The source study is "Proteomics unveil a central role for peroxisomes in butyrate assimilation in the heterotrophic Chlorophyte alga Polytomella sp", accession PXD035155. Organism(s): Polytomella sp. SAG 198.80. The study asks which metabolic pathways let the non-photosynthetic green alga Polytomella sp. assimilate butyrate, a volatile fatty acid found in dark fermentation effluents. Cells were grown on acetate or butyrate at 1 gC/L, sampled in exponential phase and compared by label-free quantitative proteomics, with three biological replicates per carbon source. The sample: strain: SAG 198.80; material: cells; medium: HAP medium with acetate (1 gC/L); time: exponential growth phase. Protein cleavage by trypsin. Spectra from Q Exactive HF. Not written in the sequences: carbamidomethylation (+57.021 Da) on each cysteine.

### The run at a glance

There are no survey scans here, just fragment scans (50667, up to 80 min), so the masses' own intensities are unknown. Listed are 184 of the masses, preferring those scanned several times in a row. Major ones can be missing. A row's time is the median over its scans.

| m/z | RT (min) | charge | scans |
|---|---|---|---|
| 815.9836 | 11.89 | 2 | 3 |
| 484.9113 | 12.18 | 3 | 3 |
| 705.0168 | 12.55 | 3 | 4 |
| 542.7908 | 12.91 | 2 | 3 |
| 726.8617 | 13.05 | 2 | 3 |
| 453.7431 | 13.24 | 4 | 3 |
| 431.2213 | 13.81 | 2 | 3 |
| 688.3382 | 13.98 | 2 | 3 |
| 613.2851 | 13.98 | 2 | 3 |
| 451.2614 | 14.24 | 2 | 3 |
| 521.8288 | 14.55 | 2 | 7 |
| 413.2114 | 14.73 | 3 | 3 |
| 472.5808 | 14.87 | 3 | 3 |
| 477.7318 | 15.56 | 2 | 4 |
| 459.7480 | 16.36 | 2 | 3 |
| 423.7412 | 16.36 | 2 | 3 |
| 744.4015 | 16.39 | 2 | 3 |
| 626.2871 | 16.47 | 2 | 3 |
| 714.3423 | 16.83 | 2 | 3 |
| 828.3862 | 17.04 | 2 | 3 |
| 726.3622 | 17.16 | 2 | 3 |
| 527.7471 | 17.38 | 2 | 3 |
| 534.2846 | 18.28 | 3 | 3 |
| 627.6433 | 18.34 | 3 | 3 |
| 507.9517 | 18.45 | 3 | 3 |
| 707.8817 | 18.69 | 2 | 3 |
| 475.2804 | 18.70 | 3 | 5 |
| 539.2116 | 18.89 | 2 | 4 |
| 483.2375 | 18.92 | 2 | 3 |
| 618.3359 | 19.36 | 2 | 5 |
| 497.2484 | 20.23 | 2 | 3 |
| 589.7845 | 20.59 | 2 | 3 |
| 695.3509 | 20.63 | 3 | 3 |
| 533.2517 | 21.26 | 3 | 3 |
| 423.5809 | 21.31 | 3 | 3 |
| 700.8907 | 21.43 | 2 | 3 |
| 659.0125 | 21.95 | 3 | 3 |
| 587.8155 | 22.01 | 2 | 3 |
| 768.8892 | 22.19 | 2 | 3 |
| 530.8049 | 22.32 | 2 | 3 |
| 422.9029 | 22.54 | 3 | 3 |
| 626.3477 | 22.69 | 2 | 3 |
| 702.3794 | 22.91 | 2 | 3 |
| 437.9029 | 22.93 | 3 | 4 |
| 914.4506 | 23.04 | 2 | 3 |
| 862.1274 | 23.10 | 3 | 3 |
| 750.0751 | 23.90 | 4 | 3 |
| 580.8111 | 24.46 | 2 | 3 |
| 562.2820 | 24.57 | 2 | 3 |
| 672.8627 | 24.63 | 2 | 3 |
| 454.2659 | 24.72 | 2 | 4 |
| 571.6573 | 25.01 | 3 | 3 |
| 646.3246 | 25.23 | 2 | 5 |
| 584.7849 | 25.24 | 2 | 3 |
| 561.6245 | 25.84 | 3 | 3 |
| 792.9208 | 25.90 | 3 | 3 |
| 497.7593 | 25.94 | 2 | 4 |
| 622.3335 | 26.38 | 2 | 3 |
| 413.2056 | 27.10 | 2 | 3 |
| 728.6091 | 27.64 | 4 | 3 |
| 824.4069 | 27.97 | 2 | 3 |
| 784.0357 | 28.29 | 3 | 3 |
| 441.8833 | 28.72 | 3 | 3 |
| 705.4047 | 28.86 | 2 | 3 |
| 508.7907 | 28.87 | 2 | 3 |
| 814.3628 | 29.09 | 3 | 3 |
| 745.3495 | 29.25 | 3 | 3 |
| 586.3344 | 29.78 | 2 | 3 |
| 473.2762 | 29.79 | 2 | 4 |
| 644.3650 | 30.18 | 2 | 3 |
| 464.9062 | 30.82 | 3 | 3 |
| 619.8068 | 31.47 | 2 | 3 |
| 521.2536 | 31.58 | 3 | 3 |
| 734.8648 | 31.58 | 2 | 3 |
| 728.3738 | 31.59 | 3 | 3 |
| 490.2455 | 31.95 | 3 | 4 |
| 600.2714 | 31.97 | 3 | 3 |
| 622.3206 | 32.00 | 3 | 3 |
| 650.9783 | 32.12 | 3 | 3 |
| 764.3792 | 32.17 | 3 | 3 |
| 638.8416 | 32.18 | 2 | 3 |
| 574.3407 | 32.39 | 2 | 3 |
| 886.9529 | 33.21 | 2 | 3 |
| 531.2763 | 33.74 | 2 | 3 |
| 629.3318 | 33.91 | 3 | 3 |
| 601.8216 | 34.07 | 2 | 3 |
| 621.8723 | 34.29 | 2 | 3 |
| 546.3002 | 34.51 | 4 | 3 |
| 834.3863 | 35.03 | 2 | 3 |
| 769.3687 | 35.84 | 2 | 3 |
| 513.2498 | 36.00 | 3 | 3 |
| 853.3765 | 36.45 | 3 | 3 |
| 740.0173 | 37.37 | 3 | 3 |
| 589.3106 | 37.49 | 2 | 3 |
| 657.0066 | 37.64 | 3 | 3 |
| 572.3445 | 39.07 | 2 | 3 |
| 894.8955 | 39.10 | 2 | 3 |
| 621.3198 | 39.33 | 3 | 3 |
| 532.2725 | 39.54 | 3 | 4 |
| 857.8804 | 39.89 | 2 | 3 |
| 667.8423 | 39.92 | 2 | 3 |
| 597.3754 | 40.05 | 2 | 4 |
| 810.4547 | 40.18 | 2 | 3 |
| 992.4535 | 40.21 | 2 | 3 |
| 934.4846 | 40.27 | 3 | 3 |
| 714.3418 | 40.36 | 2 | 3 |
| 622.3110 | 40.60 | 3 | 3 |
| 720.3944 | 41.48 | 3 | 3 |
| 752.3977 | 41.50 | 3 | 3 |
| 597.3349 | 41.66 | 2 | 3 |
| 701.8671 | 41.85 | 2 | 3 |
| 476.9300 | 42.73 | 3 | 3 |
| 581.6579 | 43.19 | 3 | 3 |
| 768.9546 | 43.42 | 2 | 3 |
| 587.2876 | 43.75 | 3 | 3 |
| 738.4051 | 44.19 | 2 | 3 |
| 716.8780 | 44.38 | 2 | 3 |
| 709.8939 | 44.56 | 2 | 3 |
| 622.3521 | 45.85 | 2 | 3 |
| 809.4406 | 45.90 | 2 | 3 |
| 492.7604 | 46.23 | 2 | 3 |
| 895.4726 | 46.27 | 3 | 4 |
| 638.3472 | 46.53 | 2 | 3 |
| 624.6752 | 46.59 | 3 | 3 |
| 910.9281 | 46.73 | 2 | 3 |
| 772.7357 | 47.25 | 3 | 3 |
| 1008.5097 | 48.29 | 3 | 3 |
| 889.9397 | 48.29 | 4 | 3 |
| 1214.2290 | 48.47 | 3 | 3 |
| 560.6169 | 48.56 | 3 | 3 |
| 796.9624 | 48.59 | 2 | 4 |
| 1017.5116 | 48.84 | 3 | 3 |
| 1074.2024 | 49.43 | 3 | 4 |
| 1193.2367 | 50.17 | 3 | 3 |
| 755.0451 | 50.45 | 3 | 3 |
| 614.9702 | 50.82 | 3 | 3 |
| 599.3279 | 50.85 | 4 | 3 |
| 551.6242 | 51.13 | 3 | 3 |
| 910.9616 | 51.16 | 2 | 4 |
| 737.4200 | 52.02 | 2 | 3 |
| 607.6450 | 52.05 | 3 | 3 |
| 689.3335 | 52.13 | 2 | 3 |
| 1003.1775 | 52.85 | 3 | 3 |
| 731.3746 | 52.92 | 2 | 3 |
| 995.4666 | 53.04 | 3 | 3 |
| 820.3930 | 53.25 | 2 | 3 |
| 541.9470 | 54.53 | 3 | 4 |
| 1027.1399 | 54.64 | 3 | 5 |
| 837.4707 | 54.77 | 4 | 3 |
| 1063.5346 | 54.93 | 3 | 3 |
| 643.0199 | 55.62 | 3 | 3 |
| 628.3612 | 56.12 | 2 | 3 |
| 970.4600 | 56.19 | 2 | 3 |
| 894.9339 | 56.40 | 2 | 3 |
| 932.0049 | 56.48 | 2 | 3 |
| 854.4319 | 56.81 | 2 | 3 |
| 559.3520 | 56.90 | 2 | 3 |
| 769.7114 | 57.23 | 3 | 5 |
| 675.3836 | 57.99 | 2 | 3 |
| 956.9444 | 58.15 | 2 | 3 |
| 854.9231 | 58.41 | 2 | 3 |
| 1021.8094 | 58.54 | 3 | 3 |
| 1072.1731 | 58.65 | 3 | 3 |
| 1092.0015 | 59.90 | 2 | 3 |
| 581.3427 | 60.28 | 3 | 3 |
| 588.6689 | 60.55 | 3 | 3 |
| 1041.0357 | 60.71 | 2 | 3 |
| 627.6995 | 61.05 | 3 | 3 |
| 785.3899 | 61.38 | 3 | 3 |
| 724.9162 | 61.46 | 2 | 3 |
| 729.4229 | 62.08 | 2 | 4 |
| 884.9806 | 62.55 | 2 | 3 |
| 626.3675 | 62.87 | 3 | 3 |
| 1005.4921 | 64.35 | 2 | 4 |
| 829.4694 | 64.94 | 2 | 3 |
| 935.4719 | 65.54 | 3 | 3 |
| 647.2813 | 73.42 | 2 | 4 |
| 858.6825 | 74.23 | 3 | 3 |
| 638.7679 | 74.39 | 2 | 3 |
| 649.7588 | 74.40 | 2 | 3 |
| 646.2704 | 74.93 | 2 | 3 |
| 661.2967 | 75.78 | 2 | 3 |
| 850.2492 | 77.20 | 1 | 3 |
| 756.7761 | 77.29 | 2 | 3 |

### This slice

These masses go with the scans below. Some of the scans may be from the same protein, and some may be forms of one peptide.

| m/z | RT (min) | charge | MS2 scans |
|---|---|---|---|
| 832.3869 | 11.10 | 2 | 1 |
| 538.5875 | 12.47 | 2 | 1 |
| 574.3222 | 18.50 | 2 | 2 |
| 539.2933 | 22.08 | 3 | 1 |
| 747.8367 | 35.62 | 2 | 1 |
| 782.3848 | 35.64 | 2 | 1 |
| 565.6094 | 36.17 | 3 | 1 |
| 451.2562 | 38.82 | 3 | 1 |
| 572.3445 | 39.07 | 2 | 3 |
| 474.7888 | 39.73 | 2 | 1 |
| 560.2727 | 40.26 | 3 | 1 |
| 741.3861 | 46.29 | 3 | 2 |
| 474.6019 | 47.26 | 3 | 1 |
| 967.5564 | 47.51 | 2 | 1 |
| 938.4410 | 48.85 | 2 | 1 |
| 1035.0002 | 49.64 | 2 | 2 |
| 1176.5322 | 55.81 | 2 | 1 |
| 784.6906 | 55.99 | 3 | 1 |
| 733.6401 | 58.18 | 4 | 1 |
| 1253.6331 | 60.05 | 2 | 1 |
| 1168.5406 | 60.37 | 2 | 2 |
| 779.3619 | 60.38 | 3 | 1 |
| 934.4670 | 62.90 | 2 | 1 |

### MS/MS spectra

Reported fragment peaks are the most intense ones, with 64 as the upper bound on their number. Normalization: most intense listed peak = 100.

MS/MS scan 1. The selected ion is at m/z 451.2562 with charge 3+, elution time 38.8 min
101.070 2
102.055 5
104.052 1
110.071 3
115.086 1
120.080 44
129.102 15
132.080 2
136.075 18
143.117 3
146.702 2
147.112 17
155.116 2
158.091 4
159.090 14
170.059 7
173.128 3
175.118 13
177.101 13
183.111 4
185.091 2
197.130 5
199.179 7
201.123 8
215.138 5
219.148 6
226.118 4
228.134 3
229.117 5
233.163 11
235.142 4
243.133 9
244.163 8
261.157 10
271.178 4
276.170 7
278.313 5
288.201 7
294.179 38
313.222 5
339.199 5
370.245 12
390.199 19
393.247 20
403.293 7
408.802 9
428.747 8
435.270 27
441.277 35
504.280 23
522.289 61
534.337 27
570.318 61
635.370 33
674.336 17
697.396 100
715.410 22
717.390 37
Fragment ions: 147.112 y1; 294.179 y2; 393.247 y3; 197.130 y3++; 522.289 y4; 635.370 y5; 313.222 b3; 370.245 b4; 441.277 b5; 570.318 b6; 717.390 b7; 129.102 y1-H2O; 276.170 y2-H2O; 504.280 y4-H2O; 183.111 b2-NH3; 201.123 internal-EV-CO; 215.138 internal-IE-CO; 229.117 internal-EV; 233.163 internal-FI-CO; 243.133 internal-IE; 261.157 internal-FI; 390.199 internal-EFI; 102.055 immonium E; 120.080 immonium F
Peptide candidates:
- KAIGAEFIEVFK 99%
Protein: GMP synthase [glutamine-hydrolyzing] (PPAR00522_LOCUS17703, A0A7S0YS74, Polytomella parva)

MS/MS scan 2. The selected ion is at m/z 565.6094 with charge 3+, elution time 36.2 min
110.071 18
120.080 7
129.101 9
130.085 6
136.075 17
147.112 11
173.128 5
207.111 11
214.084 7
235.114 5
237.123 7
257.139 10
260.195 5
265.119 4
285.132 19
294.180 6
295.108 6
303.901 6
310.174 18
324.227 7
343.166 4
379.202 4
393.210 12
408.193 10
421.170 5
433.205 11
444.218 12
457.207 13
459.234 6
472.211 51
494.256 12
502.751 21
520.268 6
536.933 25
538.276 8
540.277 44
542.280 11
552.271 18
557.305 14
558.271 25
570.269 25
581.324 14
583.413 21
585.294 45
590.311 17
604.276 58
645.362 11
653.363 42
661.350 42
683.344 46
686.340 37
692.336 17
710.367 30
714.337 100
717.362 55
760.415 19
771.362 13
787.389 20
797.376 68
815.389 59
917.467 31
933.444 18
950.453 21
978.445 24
Fragment ions: 147.112 y1; 310.174 y2; 457.207 y3; 604.276 y4; 717.362 y5; 472.211 b4; 585.294 b5; 714.337 b6; 815.389 b7; 408.193 b7++; 978.445 b8; 129.101 y1-H2O; 130.085 y1-NH3; 393.210 y3-CH4SO; 540.277 y4-CH4SO; 653.363 y5-CH4SO; 917.467 y7-CH4SO; 797.376 b7-H2O; 444.218 a4; 686.340 a6; 787.389 a7; 950.453 a8; 237.123 internal-TY-CO; 265.119 internal-TY; 295.108 internal-FM(ox); 120.080 immonium F; 136.075 immonium Y
Peptide candidates:
- GREELETYLFM(ox)YK 99%
Protein: NADH dehydrogenase [ubiquinone] 1 alpha subcomplex subunit 6 (PPAR00522_LOCUS435, A0A7S0UM40, Polytomella parva)

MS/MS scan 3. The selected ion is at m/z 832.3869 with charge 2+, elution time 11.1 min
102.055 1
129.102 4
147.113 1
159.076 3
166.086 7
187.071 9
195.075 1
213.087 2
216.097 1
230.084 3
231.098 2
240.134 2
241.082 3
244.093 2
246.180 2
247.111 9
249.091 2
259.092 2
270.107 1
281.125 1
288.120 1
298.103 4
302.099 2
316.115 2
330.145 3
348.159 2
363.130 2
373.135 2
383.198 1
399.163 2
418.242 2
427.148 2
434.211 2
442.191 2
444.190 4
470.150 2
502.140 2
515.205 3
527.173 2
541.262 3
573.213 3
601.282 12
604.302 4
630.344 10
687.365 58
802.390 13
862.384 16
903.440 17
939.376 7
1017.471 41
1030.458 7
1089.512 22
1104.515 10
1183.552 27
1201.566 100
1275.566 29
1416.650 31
Fragment ions: nothing assigned
Peptide candidates: unidentified

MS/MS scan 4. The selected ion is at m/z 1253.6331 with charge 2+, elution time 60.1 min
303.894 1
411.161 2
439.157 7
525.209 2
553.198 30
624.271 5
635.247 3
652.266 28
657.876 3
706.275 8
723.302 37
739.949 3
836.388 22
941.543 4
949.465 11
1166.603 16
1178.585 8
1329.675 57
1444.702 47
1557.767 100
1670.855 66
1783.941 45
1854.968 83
Fragment ions: 1166.603 y10; 1329.675 y11; 1444.702 y12; 1557.767 y13; 1670.855 y14; 1783.941 y15; 1854.968 y16; 439.157 b4; 553.198 b5; 652.266 b6; 723.302 b7; 836.388 b8; 949.465 b9; 635.247 b6-NH3; 706.275 b7-NH3; 411.161 a4; 624.271 a6
Peptide candidates:
- (ac)-SGDHNVALILDYGSQYTQLITR 90%
Protein: GMP synthase [glutamine-hydrolyzing] (PPAR00522_LOCUS17703, A0A7S0YS74, Polytomella parva)

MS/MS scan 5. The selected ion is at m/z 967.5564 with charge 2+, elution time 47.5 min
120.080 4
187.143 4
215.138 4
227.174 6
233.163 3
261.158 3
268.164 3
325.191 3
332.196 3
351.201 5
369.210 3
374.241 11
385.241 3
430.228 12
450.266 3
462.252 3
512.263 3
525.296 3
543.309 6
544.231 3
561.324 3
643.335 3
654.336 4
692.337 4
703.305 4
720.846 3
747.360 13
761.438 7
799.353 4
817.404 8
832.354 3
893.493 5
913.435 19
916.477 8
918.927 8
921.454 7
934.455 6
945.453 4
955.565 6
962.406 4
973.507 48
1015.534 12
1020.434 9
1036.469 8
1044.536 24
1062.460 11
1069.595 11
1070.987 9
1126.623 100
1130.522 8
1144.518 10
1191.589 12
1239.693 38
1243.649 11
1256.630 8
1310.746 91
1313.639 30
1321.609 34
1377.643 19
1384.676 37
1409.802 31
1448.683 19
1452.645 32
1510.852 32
Fragment ions: 955.565 y10; 1069.595 y11; 1126.623 y12; 1239.693 y13; 1310.746 y14; 1409.802 y15; 1510.852 y16; 525.296 b6; 268.164 internal-PVA; 369.210 internal-PVAT; 385.241 internal-TVAI
Peptide candidates:
- GVPVATVAIGNAANAGLLAVR 90%
Protein: phosphoribosylaminoimidazole carboxylase (PPAR00522_LOCUS19010, A0A7S0VHZ4, Polytomella parva)

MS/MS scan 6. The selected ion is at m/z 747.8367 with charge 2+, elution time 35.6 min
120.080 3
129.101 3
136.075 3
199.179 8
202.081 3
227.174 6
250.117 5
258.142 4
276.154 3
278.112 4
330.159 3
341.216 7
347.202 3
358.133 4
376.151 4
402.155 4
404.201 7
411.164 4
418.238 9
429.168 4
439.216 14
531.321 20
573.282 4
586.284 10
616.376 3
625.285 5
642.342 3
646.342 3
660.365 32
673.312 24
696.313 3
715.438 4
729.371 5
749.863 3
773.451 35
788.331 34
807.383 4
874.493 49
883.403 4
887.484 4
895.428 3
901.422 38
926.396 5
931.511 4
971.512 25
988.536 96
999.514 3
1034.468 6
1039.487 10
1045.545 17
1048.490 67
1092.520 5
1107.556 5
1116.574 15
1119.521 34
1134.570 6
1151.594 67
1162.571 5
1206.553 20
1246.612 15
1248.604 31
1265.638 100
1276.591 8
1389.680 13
Fragment ions: 276.154 y2; 439.216 y3; 586.284 y4; 673.312 y5; 788.331 y6; 901.422 y7; 1048.490 y8; 1119.521 y9; 1206.553 y10; 376.151 b4; 129.101 y1-H2O; 258.142 y2-H2O; 883.403 y7-H2O; 358.133 b4-H2O; 429.168 b5-H2O; 120.080 immonium F; 136.075 immonium Y
Peptide candidates:
- SSNSAFLDSFYEK 99%
Protein: NADH dehydrogenase [ubiquinone] 1 alpha subcomplex subunit 6 (PPAR00522_LOCUS435, A0A7S0UM40, Polytomella parva)

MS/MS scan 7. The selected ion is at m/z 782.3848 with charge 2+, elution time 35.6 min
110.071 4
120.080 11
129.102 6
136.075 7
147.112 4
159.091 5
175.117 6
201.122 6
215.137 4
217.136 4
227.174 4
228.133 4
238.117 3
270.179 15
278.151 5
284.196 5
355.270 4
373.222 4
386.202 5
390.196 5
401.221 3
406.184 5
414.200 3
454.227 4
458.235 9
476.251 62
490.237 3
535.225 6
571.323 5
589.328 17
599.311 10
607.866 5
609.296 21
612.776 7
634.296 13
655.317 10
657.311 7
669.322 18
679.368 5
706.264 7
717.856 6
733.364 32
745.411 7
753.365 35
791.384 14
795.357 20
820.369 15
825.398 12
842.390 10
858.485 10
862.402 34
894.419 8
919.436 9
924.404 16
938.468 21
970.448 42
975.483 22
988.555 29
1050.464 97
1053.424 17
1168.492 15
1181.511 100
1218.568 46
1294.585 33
Fragment ions: 147.112 y1; 278.151 y2; 476.251 y4; 589.328 y5; 791.384 y7; 1050.464 y10; 1181.511 y11; 1294.585 y12; 270.179 b3; 571.323 b6; 458.235 y4-H2O; 842.390 b9-H2O; 129.102 a2; 284.196 internal-GII
Peptide candidates:
- VGIIMGSDSDLPTMK 99%
Protein: phosphoribosylaminoimidazole carboxylase (PPAR00522_LOCUS19010, A0A7S0VHZ4, Polytomella parva)

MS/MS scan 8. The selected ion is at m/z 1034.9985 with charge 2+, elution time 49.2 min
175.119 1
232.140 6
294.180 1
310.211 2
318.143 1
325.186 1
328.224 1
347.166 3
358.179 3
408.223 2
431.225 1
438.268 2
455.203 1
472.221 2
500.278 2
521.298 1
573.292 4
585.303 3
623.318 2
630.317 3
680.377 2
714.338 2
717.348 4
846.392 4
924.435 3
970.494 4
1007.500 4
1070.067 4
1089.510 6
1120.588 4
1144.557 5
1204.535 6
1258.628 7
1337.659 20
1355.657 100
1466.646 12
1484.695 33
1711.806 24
Fragment ions: 175.119 y1; 232.140 y2; 347.166 y3; 623.318 y5; 970.494 y8; 1144.557 y10; 1355.657 y12; 1484.695 y13; 1711.806 y15; 358.179 b3; 472.221 b4; 585.303 b5; 714.338 b6; 1337.659 y12-H2O; 294.180 b3-CH4SO; 408.223 b4-CH4SO; 325.186 internal-PIN; 438.268 internal-PINI
Peptide candidates:
- M(ox)PINIEPNSSLFSYLN(deam)GR 95%
Protein: GMP synthase [glutamine-hydrolyzing] (PPAR00522_LOCUS17703, A0A7S0YS74, Polytomella parva)

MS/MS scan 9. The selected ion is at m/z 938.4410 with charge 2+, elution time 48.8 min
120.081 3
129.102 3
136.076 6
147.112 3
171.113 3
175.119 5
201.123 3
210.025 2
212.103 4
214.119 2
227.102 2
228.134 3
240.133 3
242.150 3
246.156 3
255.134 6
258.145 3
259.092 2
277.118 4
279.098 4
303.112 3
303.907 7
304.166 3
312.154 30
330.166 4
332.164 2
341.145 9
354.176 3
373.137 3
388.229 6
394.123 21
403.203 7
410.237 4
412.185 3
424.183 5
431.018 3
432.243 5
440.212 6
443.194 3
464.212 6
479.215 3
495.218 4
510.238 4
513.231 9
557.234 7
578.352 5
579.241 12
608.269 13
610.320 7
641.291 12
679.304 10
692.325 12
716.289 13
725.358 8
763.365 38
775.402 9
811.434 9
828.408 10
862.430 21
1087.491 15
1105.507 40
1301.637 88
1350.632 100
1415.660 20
Fragment ions: nothing assigned
Peptide candidates: not identified

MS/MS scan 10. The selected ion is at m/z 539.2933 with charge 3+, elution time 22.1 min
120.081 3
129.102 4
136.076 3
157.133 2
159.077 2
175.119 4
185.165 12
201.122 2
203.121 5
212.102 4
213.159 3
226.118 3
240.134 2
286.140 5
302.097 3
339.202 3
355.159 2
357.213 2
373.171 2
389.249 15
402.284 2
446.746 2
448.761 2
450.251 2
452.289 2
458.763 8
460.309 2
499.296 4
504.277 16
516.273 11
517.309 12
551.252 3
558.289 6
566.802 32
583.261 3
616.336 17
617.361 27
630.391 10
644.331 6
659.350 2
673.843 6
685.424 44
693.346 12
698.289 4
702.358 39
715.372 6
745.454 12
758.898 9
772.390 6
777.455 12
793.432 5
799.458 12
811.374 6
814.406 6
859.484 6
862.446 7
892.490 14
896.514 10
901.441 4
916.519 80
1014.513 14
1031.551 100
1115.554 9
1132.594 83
Fragment ions: 175.119 y1; 389.249 y3; 504.277 y4; 617.361 y5; 745.454 y6; 916.519 y8; 458.763 y8++; 1031.551 y9; 516.273 y9++; 1132.594 y10; 566.802 y10++; 616.336 y11++; 673.843 y12++; 702.358 y13++; 758.898 y14++; 213.159 b2; 450.251 y8-NH3++; 1014.513 y9-NH3; 558.289 y10-NH3++; 693.346 y13-H2O++; 185.165 a2; 201.122 internal-VT; 286.140 internal-LGD; 357.213 internal-KLD; 373.171 internal-GDVT
Peptide candidates:
- VLGDVTDGNKLDTLR 99%
Protein: GMP synthase [glutamine-hydrolyzing] (PPAR00522_LOCUS17703, A0A7S0YS74, Polytomella parva)

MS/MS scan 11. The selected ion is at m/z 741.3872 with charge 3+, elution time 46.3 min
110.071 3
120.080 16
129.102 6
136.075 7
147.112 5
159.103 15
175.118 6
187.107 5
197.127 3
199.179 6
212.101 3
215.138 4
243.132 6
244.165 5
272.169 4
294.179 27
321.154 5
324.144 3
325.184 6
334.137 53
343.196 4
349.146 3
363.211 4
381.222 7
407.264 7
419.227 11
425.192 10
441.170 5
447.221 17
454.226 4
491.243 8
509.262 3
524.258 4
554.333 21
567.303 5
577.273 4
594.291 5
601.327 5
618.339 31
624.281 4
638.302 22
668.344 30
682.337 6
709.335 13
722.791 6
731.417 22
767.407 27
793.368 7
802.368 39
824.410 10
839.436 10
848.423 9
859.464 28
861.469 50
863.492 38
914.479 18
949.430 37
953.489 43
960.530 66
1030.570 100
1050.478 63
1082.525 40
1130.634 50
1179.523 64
Fragment ions: 147.112 y1; 244.165 y2; 381.222 y3; 567.303 y4; 668.344 y5; 767.407 y6; 953.489 y7; 1082.525 y8; 129.102 y1-H2O; 363.211 y3-H2O; 682.337 y12-NH3++; 199.179 a2; 110.071 immonium H
Peptide candidates:
- LLQTLEGSGGAIEWVTWHPK 90%
Protein: Anaphase-promoting complex subunit 4 WD40 domain-containing protein (PPAR00522_LOCUS18026, A0A7S0YLM4, Polytomella parva)

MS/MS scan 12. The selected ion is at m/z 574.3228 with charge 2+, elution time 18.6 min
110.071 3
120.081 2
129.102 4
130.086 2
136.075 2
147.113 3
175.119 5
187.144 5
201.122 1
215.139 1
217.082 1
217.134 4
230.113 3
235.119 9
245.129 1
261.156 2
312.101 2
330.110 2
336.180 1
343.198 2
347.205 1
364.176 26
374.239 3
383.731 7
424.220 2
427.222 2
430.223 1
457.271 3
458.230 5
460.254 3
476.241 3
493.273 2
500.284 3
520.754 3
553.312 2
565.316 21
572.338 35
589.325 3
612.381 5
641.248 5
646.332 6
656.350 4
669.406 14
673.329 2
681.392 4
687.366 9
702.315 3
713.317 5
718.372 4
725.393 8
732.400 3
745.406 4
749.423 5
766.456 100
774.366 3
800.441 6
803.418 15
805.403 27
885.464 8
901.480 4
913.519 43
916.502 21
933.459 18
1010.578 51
Fragment ions: 175.119 y1; 612.381 y6; 669.406 y7; 766.456 y8; 383.731 y8++; 913.519 y9; 457.271 y9++; 1010.578 y10; 235.119 b2; 803.418 b8; 749.423 y8-NH3; 364.176 b3-H2O; 565.316 p-H2O++; 217.134 internal-PF-CO; 245.129 internal-PF; 493.273 internal-PGPGLA; 110.071 immonium H; 120.081 immonium F
Peptide candidates:
- HPFPGPGLAVR 99%
Protein: GMP synthase [glutamine-hydrolyzing] (PPAR00522_LOCUS17703, A0A7S0YS74, Polytomella parva)

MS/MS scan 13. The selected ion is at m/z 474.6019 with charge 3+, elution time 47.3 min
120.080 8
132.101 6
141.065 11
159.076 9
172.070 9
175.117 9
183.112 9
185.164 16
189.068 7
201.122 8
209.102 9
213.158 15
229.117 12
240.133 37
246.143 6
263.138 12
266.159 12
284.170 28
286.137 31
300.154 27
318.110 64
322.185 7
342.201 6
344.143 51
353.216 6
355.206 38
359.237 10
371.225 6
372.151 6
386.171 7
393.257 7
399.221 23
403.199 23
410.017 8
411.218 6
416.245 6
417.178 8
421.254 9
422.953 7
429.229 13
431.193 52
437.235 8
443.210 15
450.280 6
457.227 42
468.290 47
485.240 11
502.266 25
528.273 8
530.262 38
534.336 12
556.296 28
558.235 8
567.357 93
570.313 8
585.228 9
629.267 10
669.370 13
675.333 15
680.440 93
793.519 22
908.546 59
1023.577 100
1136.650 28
Fragment ions: 284.170 y2; 355.206 y3; 468.290 y4; 567.357 y5; 680.440 y6; 793.519 y7; 908.546 y8; 1023.577 y9; 1136.650 y10; 286.137 b3; 399.221 b4; 629.267 b6; 266.159 y2-H2O; 450.280 y4-H2O; 159.076 a2; 371.225 a4; 185.164 internal-VL-CO; 201.122 internal-LD-CO; 209.102 internal-AH; 213.158 internal-VL; 229.117 internal-LD; 322.185 internal-IAH; 342.201 internal-DII; 344.143 internal-LDD; 421.254 internal-VIAH; 443.210 internal-DVLD; 457.227 internal-LDDI
Peptide candidates:
- ADVLDDIIVIAHK 99%
Protein: Cytochrome P450 (PPAR00522_LOCUS7550, A0A7S0YBK6, Polytomella parva)

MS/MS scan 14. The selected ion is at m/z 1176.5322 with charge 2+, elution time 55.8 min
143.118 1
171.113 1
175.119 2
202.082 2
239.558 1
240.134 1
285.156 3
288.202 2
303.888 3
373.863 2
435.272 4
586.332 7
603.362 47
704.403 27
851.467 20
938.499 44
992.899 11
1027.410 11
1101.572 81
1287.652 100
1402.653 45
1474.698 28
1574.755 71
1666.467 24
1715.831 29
Fragment ions: 175.119 y1; 288.202 y2; 435.272 y3; 603.362 y5; 704.403 y6; 851.467 y7; 938.499 y8; 1101.572 y9; 1287.652 y10; 1402.653 y11; 1574.755 y13; 171.113 b2; 285.156 b3; 586.332 y5-NH3; 143.118 a2; 202.082 internal-NS
Peptide candidates:
- AVNSSDGM(ox)TADWYSFTPAFLR 99%
Protein: GMP synthase [glutamine-hydrolyzing] (PPAR00522_LOCUS17703, A0A7S0YS74, Polytomella parva)

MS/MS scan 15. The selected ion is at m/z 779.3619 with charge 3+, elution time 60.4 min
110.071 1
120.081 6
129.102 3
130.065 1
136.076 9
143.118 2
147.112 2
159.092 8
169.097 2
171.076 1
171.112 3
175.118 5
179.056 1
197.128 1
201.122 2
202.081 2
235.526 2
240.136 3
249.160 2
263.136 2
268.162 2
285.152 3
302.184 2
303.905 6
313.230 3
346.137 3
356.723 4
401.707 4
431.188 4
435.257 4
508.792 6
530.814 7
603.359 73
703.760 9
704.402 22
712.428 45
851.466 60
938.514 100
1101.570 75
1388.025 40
Against scan 14, this peptide measures about 15.99 Da lighter. Recurring here: scan 14's b2, b3, y1, y5, y6, y7, y8 and y9.
Fragment ions: 175.118 y1; 603.359 y5; 302.184 y5++; 704.402 y6; 851.466 y7; 938.514 y8; 1101.570 y9; 171.112 b2; 285.152 b3; 143.118 a2; 169.097 internal-PA; 202.081 internal-NS; 120.081 immonium F; 136.076 immonium Y; 159.092 immonium W
Peptide candidates:
- AVNSSDGMTADWYSFTPAFLR 90%
Protein: GMP synthase [glutamine-hydrolyzing] (PPAR00522_LOCUS17703, A0A7S0YS74, Polytomella parva)

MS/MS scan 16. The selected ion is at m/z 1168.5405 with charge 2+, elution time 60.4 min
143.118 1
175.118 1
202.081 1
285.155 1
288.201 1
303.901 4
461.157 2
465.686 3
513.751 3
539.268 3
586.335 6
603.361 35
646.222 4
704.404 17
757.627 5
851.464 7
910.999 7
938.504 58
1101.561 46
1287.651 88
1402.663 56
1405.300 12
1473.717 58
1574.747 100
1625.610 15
Same neutral mass as scan 15, in a different charge state and at about the same time. Shared peaks include scan 15's b3, y1, y5, y6, y7, y8 and y9.
Fragment ions: 175.118 y1; 288.201 y2; 603.361 y5; 704.404 y6; 851.464 y7; 938.504 y8; 1101.561 y9; 1287.651 y10; 1402.663 y11; 1473.717 y12; 1574.747 y13; 285.155 b3; 586.335 y5-NH3; 143.118 a2; 202.081 internal-NS
Peptide candidates:
- AVNSSDGMTADWYSFTPAFLR 99%
Protein: GMP synthase [glutamine-hydrolyzing] (PPAR00522_LOCUS17703, A0A7S0YS74, Polytomella parva)

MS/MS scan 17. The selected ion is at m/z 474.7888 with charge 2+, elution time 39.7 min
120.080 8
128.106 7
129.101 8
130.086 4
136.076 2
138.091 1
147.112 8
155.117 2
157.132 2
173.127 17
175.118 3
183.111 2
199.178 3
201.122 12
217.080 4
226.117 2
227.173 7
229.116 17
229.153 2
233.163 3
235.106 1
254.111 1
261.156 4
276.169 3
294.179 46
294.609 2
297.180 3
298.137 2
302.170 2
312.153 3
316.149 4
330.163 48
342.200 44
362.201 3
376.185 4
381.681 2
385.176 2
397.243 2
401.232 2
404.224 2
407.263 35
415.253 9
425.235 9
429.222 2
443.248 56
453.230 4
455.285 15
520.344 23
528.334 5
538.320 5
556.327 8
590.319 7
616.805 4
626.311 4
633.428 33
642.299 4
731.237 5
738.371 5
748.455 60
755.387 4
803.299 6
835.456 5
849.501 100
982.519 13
Fragment ions: 147.112 y1; 294.179 y2; 407.263 y3; 520.344 y4; 633.428 y5; 748.455 y6; 849.501 y7; 201.122 b2; 316.149 b3; 129.101 y1-H2O; 130.086 y1-NH3; 276.169 y2-H2O; 183.111 b2-H2O; 298.137 b3-H2O; 173.127 a2; 199.178 internal-LL-CO; 217.080 internal-TD; 227.173 internal-LL; 229.116 internal-DL; 233.163 internal-IF-CO; 261.156 internal-IF; 312.153 internal-TDL-H2O; 330.163 internal-TDL; 342.200 internal-DLL; 443.248 internal-TDLL; 455.285 internal-DLLI; 120.080 immonium F
Peptide candidates:
- VTDLLIFK 99%
Protein: NADH dehydrogenase [ubiquinone] 1 alpha subcomplex subunit 6 (PPAR00522_LOCUS435, A0A7S0UM40, Polytomella parva)

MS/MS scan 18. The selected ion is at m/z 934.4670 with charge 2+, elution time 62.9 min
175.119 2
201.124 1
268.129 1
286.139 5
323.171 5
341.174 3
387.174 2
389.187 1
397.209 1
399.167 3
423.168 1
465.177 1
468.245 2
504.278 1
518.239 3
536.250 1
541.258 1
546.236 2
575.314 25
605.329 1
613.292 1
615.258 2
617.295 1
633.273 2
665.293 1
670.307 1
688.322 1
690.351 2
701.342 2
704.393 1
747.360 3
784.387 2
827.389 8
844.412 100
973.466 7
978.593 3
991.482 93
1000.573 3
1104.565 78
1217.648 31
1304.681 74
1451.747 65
Fragment ions: 175.119 y1; 504.278 y4; 575.314 y5; 747.360 y7; 844.412 y8; 991.482 y9; 1104.565 y10; 1217.648 y11; 1304.681 y12; 1451.747 y13; 286.139 b3; 827.389 y8-NH3; 973.466 y9-H2O; 268.129 b3-H2O; 399.167 b4-H2O; 546.236 b5-H2O; 633.273 b6-H2O; 201.124 a2; 423.168 internal-GMFS; 541.258 internal-PGDASL
Peptide candidates:
- EVGMFSLLFPGDASLER 99%
Protein: GMP synthase [glutamine-hydrolyzing] (PPAR00522_LOCUS17703, A0A7S0YS74, Polytomella parva)

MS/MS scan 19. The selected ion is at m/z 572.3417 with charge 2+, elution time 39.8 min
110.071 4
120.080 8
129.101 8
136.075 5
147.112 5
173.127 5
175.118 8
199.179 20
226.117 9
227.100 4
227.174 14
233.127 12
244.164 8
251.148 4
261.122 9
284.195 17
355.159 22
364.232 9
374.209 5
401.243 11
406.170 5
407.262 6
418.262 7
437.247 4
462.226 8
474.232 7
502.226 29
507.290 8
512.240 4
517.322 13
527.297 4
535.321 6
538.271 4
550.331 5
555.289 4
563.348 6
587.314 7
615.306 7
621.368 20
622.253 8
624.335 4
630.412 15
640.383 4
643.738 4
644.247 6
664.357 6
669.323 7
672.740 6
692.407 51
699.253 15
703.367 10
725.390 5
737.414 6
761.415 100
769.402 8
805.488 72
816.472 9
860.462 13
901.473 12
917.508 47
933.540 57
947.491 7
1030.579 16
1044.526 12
Fragment ions: 147.112 y1; 407.262 y3; 535.321 y4; 664.357 y5; 761.415 y6; 917.508 y8; 1030.579 y9; 227.174 b2; 284.195 b3; 737.414 b7; 129.101 y1-H2O; 199.179 a2; 355.159 internal-PEQ; 502.226 internal-PEQF; 615.306 internal-PEQFI; 120.080 immonium F
Peptide candidates:
- LLGVPEQFIK 99%
Protein: GMP synthase [glutamine-hydrolyzing] (PPAR00522_LOCUS17703, A0A7S0YS74, Polytomella parva)

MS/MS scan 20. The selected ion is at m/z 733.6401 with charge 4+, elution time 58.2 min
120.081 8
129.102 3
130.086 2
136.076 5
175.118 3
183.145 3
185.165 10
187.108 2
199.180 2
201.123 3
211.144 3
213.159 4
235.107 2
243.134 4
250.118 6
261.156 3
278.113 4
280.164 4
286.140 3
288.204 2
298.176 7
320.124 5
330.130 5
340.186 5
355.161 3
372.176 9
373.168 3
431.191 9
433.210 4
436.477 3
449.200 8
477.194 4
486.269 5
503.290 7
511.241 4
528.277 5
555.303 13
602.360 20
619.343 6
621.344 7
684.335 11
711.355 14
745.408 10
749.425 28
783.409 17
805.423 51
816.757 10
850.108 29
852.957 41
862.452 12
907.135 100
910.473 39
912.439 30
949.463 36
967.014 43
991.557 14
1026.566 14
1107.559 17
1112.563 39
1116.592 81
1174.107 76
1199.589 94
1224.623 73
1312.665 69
Relative to scan 10, the neutral mass is about 1315.67 Da heavier. The peaks in common include scan 10's b2 and y1. Moved by the same mass, divided by the ion's charge: that scan's y8++ to 1116.592 (y19++ here), y9++ to 1174.107 (y20++ here), y10++ to 1224.623 (y21++ here).
Fragment ions: 175.118 y1; 288.204 y2; 503.290 y4; 602.360 y5; 749.425 y6; 991.557 y8; 852.957 y14++; 910.473 y15++; 967.014 y16++; 1116.592 y19++; 1174.107 y20++; 1224.623 y21++; 816.757 y21+++; 907.135 y24+++; 213.159 b2; 486.269 y4-NH3; 185.165 a2; 201.123 internal-VT; 243.134 internal-EI; 261.156 internal-IF; 286.140 internal-LGD; 373.168 internal-GDVT; 120.081 immonium F
Peptide candidates:
- VLGDVTDGNKLDTLREVDEIFVNTIR 99%
Protein: GMP synthase [glutamine-hydrolyzing] (PPAR00522_LOCUS17703, A0A7S0YS74, Polytomella parva)

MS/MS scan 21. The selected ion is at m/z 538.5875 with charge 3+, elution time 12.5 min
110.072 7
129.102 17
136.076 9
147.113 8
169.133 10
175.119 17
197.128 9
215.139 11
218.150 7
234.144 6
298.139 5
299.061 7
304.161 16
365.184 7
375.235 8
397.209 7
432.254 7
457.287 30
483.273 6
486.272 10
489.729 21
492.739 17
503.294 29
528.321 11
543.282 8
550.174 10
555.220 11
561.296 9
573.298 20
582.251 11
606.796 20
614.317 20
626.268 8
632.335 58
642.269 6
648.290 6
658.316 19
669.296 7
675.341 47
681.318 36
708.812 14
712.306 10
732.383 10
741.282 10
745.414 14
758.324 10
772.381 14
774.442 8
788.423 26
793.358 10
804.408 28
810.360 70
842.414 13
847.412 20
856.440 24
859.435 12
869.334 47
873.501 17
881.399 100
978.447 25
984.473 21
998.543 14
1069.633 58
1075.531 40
Fragment ions: 175.119 y1; 375.235 y3; 503.294 y4; 632.335 y5; 745.414 y6; 1075.531 y9; 606.796 y10++; 741.282 b7; 869.334 b8; 486.272 y4-NH3; 614.317 y5-H2O; 856.440 y7-NH3; 110.072 immonium H
Peptide candidates:
- ADQSHSDQLEQSLR 99%
Protein: C1q domain-containing protein (PPAR00522_LOCUS432, A0A7S0Y9C0, Polytomella parva)
Probable co-eluting peptide: AM(ox)GCNVTAIDIHDDKAAEAK (4+, m/z 537.25): 147.113 y1; 218.150 y2; 550.174 b5; 732.383 y7; 847.412 y8; 984.473 y9

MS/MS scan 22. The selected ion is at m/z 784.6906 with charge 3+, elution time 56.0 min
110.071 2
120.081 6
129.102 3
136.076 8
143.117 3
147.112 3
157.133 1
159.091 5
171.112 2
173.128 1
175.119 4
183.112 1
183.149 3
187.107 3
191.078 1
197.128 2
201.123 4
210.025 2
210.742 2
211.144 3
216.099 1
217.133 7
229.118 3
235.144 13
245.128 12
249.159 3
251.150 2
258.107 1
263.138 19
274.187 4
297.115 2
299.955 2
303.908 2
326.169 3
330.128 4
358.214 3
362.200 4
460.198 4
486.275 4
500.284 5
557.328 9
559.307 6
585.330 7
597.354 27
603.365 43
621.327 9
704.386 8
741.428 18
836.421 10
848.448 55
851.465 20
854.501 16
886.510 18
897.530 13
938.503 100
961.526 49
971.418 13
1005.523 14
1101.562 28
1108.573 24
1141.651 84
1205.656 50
Same neutral mass as scan 14, at another charge and at about the same time. Shared peaks include scan 14's b2, y1, y5, y7, y8 and y9.
Fragment ions: 175.119 y1; 603.365 y5; 851.465 y7; 938.503 y8; 1101.562 y9; 171.112 b2; 143.117 a2; 120.081 immonium F; 136.076 immonium Y; 159.091 immonium W
Peptide candidates:
- AVNSSDGM(ox)TADWYSFTPAFLR 90%
Protein: GMP synthase [glutamine-hydrolyzing] (PPAR00522_LOCUS17703, A0A7S0YS74, Polytomella parva)

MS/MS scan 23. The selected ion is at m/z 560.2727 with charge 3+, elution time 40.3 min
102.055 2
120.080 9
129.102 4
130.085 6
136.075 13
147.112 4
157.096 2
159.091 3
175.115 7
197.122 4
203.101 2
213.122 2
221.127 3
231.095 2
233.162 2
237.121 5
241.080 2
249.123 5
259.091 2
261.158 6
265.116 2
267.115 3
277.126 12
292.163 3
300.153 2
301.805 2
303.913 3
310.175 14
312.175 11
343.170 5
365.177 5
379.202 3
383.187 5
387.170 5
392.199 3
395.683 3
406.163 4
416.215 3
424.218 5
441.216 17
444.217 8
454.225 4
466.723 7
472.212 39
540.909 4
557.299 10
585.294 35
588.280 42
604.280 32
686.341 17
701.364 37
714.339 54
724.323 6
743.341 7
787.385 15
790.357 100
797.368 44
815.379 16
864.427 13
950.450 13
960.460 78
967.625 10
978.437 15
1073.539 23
Compared with scan 2, the neutral mass is about 16.01 Da lighter. Recurring here: scan 2's b4, b5, b6, b7, b8, y1 and y2. Moved by the same mass: scan 2's y4 to 588.280, y5 to 701.364.
Fragment ions: 147.112 y1; 310.175 y2; 441.216 y3; 588.280 y4; 701.364 y5; 864.427 y6; 343.170 b3; 472.212 b4; 585.294 b5; 714.339 b6; 815.379 b7; 978.437 b8; 129.102 y1-H2O; 130.085 y1-NH3; 292.163 y2-H2O; 797.368 b7-H2O; 444.217 a4; 557.299 a5; 686.341 a6; 787.385 a7; 950.450 a8; 203.101 internal-ET-CO; 231.095 internal-ET; 233.162 internal-LF-CO; 237.121 internal-TY-CO; 241.080 internal-EE-H2O; 259.091 internal-EE; 261.158 internal-LF; 265.116 internal-TY; 392.199 internal-LFM; 424.218 internal-YLF; 102.055 immonium E; 120.080 immonium F; 136.075 immonium Y
Peptide candidates:
- GREELETYLFMYK 99%
Protein: NADH dehydrogenase [ubiquinone] 1 alpha subcomplex subunit 6 (PPAR00522_LOCUS435, A0A7S0UM40, Polytomella parva)

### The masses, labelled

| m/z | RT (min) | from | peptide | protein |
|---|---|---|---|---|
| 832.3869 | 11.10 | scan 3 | unknown | - |
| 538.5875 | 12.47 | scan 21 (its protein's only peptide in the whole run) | ADQSHSDQLEQSLR | C1q domain-containing protein (A0A7S0Y9C0) (rests on one peptide) |
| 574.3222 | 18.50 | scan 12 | HPFPGPGLAVR | GMP synthase [glutamine-hydrolyzing] (A0A7S0YS74) |
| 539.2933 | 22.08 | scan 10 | VLGDVTDGNKLDTLR | GMP synthase [glutamine-hydrolyzing] (A0A7S0YS74) |
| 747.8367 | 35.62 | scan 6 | SSNSAFLDSFYEK | NADH dehydrogenase [ubiquinone] 1 alpha subcomplex subunit 6 (A0A7S0UM40) |
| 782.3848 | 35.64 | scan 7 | VGIIMGSDSDLPTMK | phosphoribosylaminoimidazole carboxylase (A0A7S0VHZ4) |
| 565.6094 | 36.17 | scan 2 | GREELETYLFM(ox)YK | NADH dehydrogenase [ubiquinone] 1 alpha subcomplex subunit 6 (A0A7S0UM40) |
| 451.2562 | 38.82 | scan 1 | KAIGAEFIEVFK | GMP synthase [glutamine-hydrolyzing] (A0A7S0YS74) |
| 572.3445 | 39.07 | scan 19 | LLGVPEQFIK | GMP synthase [glutamine-hydrolyzing] (A0A7S0YS74) |
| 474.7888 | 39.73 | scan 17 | VTDLLIFK | NADH dehydrogenase [ubiquinone] 1 alpha subcomplex subunit 6 (A0A7S0UM40) |
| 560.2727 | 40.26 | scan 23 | GREELETYLFMYK | NADH dehydrogenase [ubiquinone] 1 alpha subcomplex subunit 6 (A0A7S0UM40) |
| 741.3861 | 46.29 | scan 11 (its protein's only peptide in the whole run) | LLQTLEGSGGAIEWVTWHPK | Anaphase-promoting complex subunit 4 WD40 domain-containing protein (A0A7S0YLM4) (rests on one peptide) |
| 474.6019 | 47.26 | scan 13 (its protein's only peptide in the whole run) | ADVLDDIIVIAHK | Cytochrome P450 (A0A7S0YBK6) (rests on one peptide) |
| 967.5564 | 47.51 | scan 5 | GVPVATVAIGNAANAGLLAVR | phosphoribosylaminoimidazole carboxylase (A0A7S0VHZ4) |
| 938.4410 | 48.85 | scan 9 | unknown | - |
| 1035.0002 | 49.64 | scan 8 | M(ox)PINIEPNSSLFSYLN(deam)GR | GMP synthase [glutamine-hydrolyzing] (A0A7S0YS74) |
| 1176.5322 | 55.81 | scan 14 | AVNSSDGM(ox)TADWYSFTPAFLR | GMP synthase [glutamine-hydrolyzing] (A0A7S0YS74) |
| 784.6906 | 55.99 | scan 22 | AVNSSDGM(ox)TADWYSFTPAFLR | GMP synthase [glutamine-hydrolyzing] (A0A7S0YS74) |
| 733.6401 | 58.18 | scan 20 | VLGDVTDGNKLDTLREVDEIFVNTIR | GMP synthase [glutamine-hydrolyzing] (A0A7S0YS74) |
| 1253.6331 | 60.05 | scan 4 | (ac)-SGDHNVALILDYGSQYTQLITR | GMP synthase [glutamine-hydrolyzing] (A0A7S0YS74) |
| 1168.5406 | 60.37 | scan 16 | AVNSSDGMTADWYSFTPAFLR | GMP synthase [glutamine-hydrolyzing] (A0A7S0YS74) |
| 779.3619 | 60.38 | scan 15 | AVNSSDGMTADWYSFTPAFLR | GMP synthase [glutamine-hydrolyzing] (A0A7S0YS74) |
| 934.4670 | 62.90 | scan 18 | EVGMFSLLFPGDASLER | GMP synthase [glutamine-hydrolyzing] (A0A7S0YS74) |

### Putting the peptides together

- Scans 1, 4, 8, 10, 12, 14, 15, 16, 18, 19, 20 and 22: 9 peptides of GMP synthase [glutamine-hydrolyzing] (PPAR00522_LOCUS17703, A0A7S0YS74, Polytomella parva). These scans cover residues 2-23, 27-43, 114-131, 307-318, 396-405, 407-443 and 481-501 of its 532 residues.
- Scans 2, 6, 17 and 23: 3 peptides of NADH dehydrogenase [ubiquinone] 1 alpha subcomplex subunit 6 (PPAR00522_LOCUS435, A0A7S0UM40, Polytomella parva). These scans cover residues 71-91 and 115-127 of its 137 residues.
- Scans 5 and 7: 2 peptides of phosphoribosylaminoimidazole carboxylase (PPAR00522_LOCUS19010, A0A7S0VHZ4, Polytomella parva). These scans cover residues 130-144 and 235-255 of its 296 residues.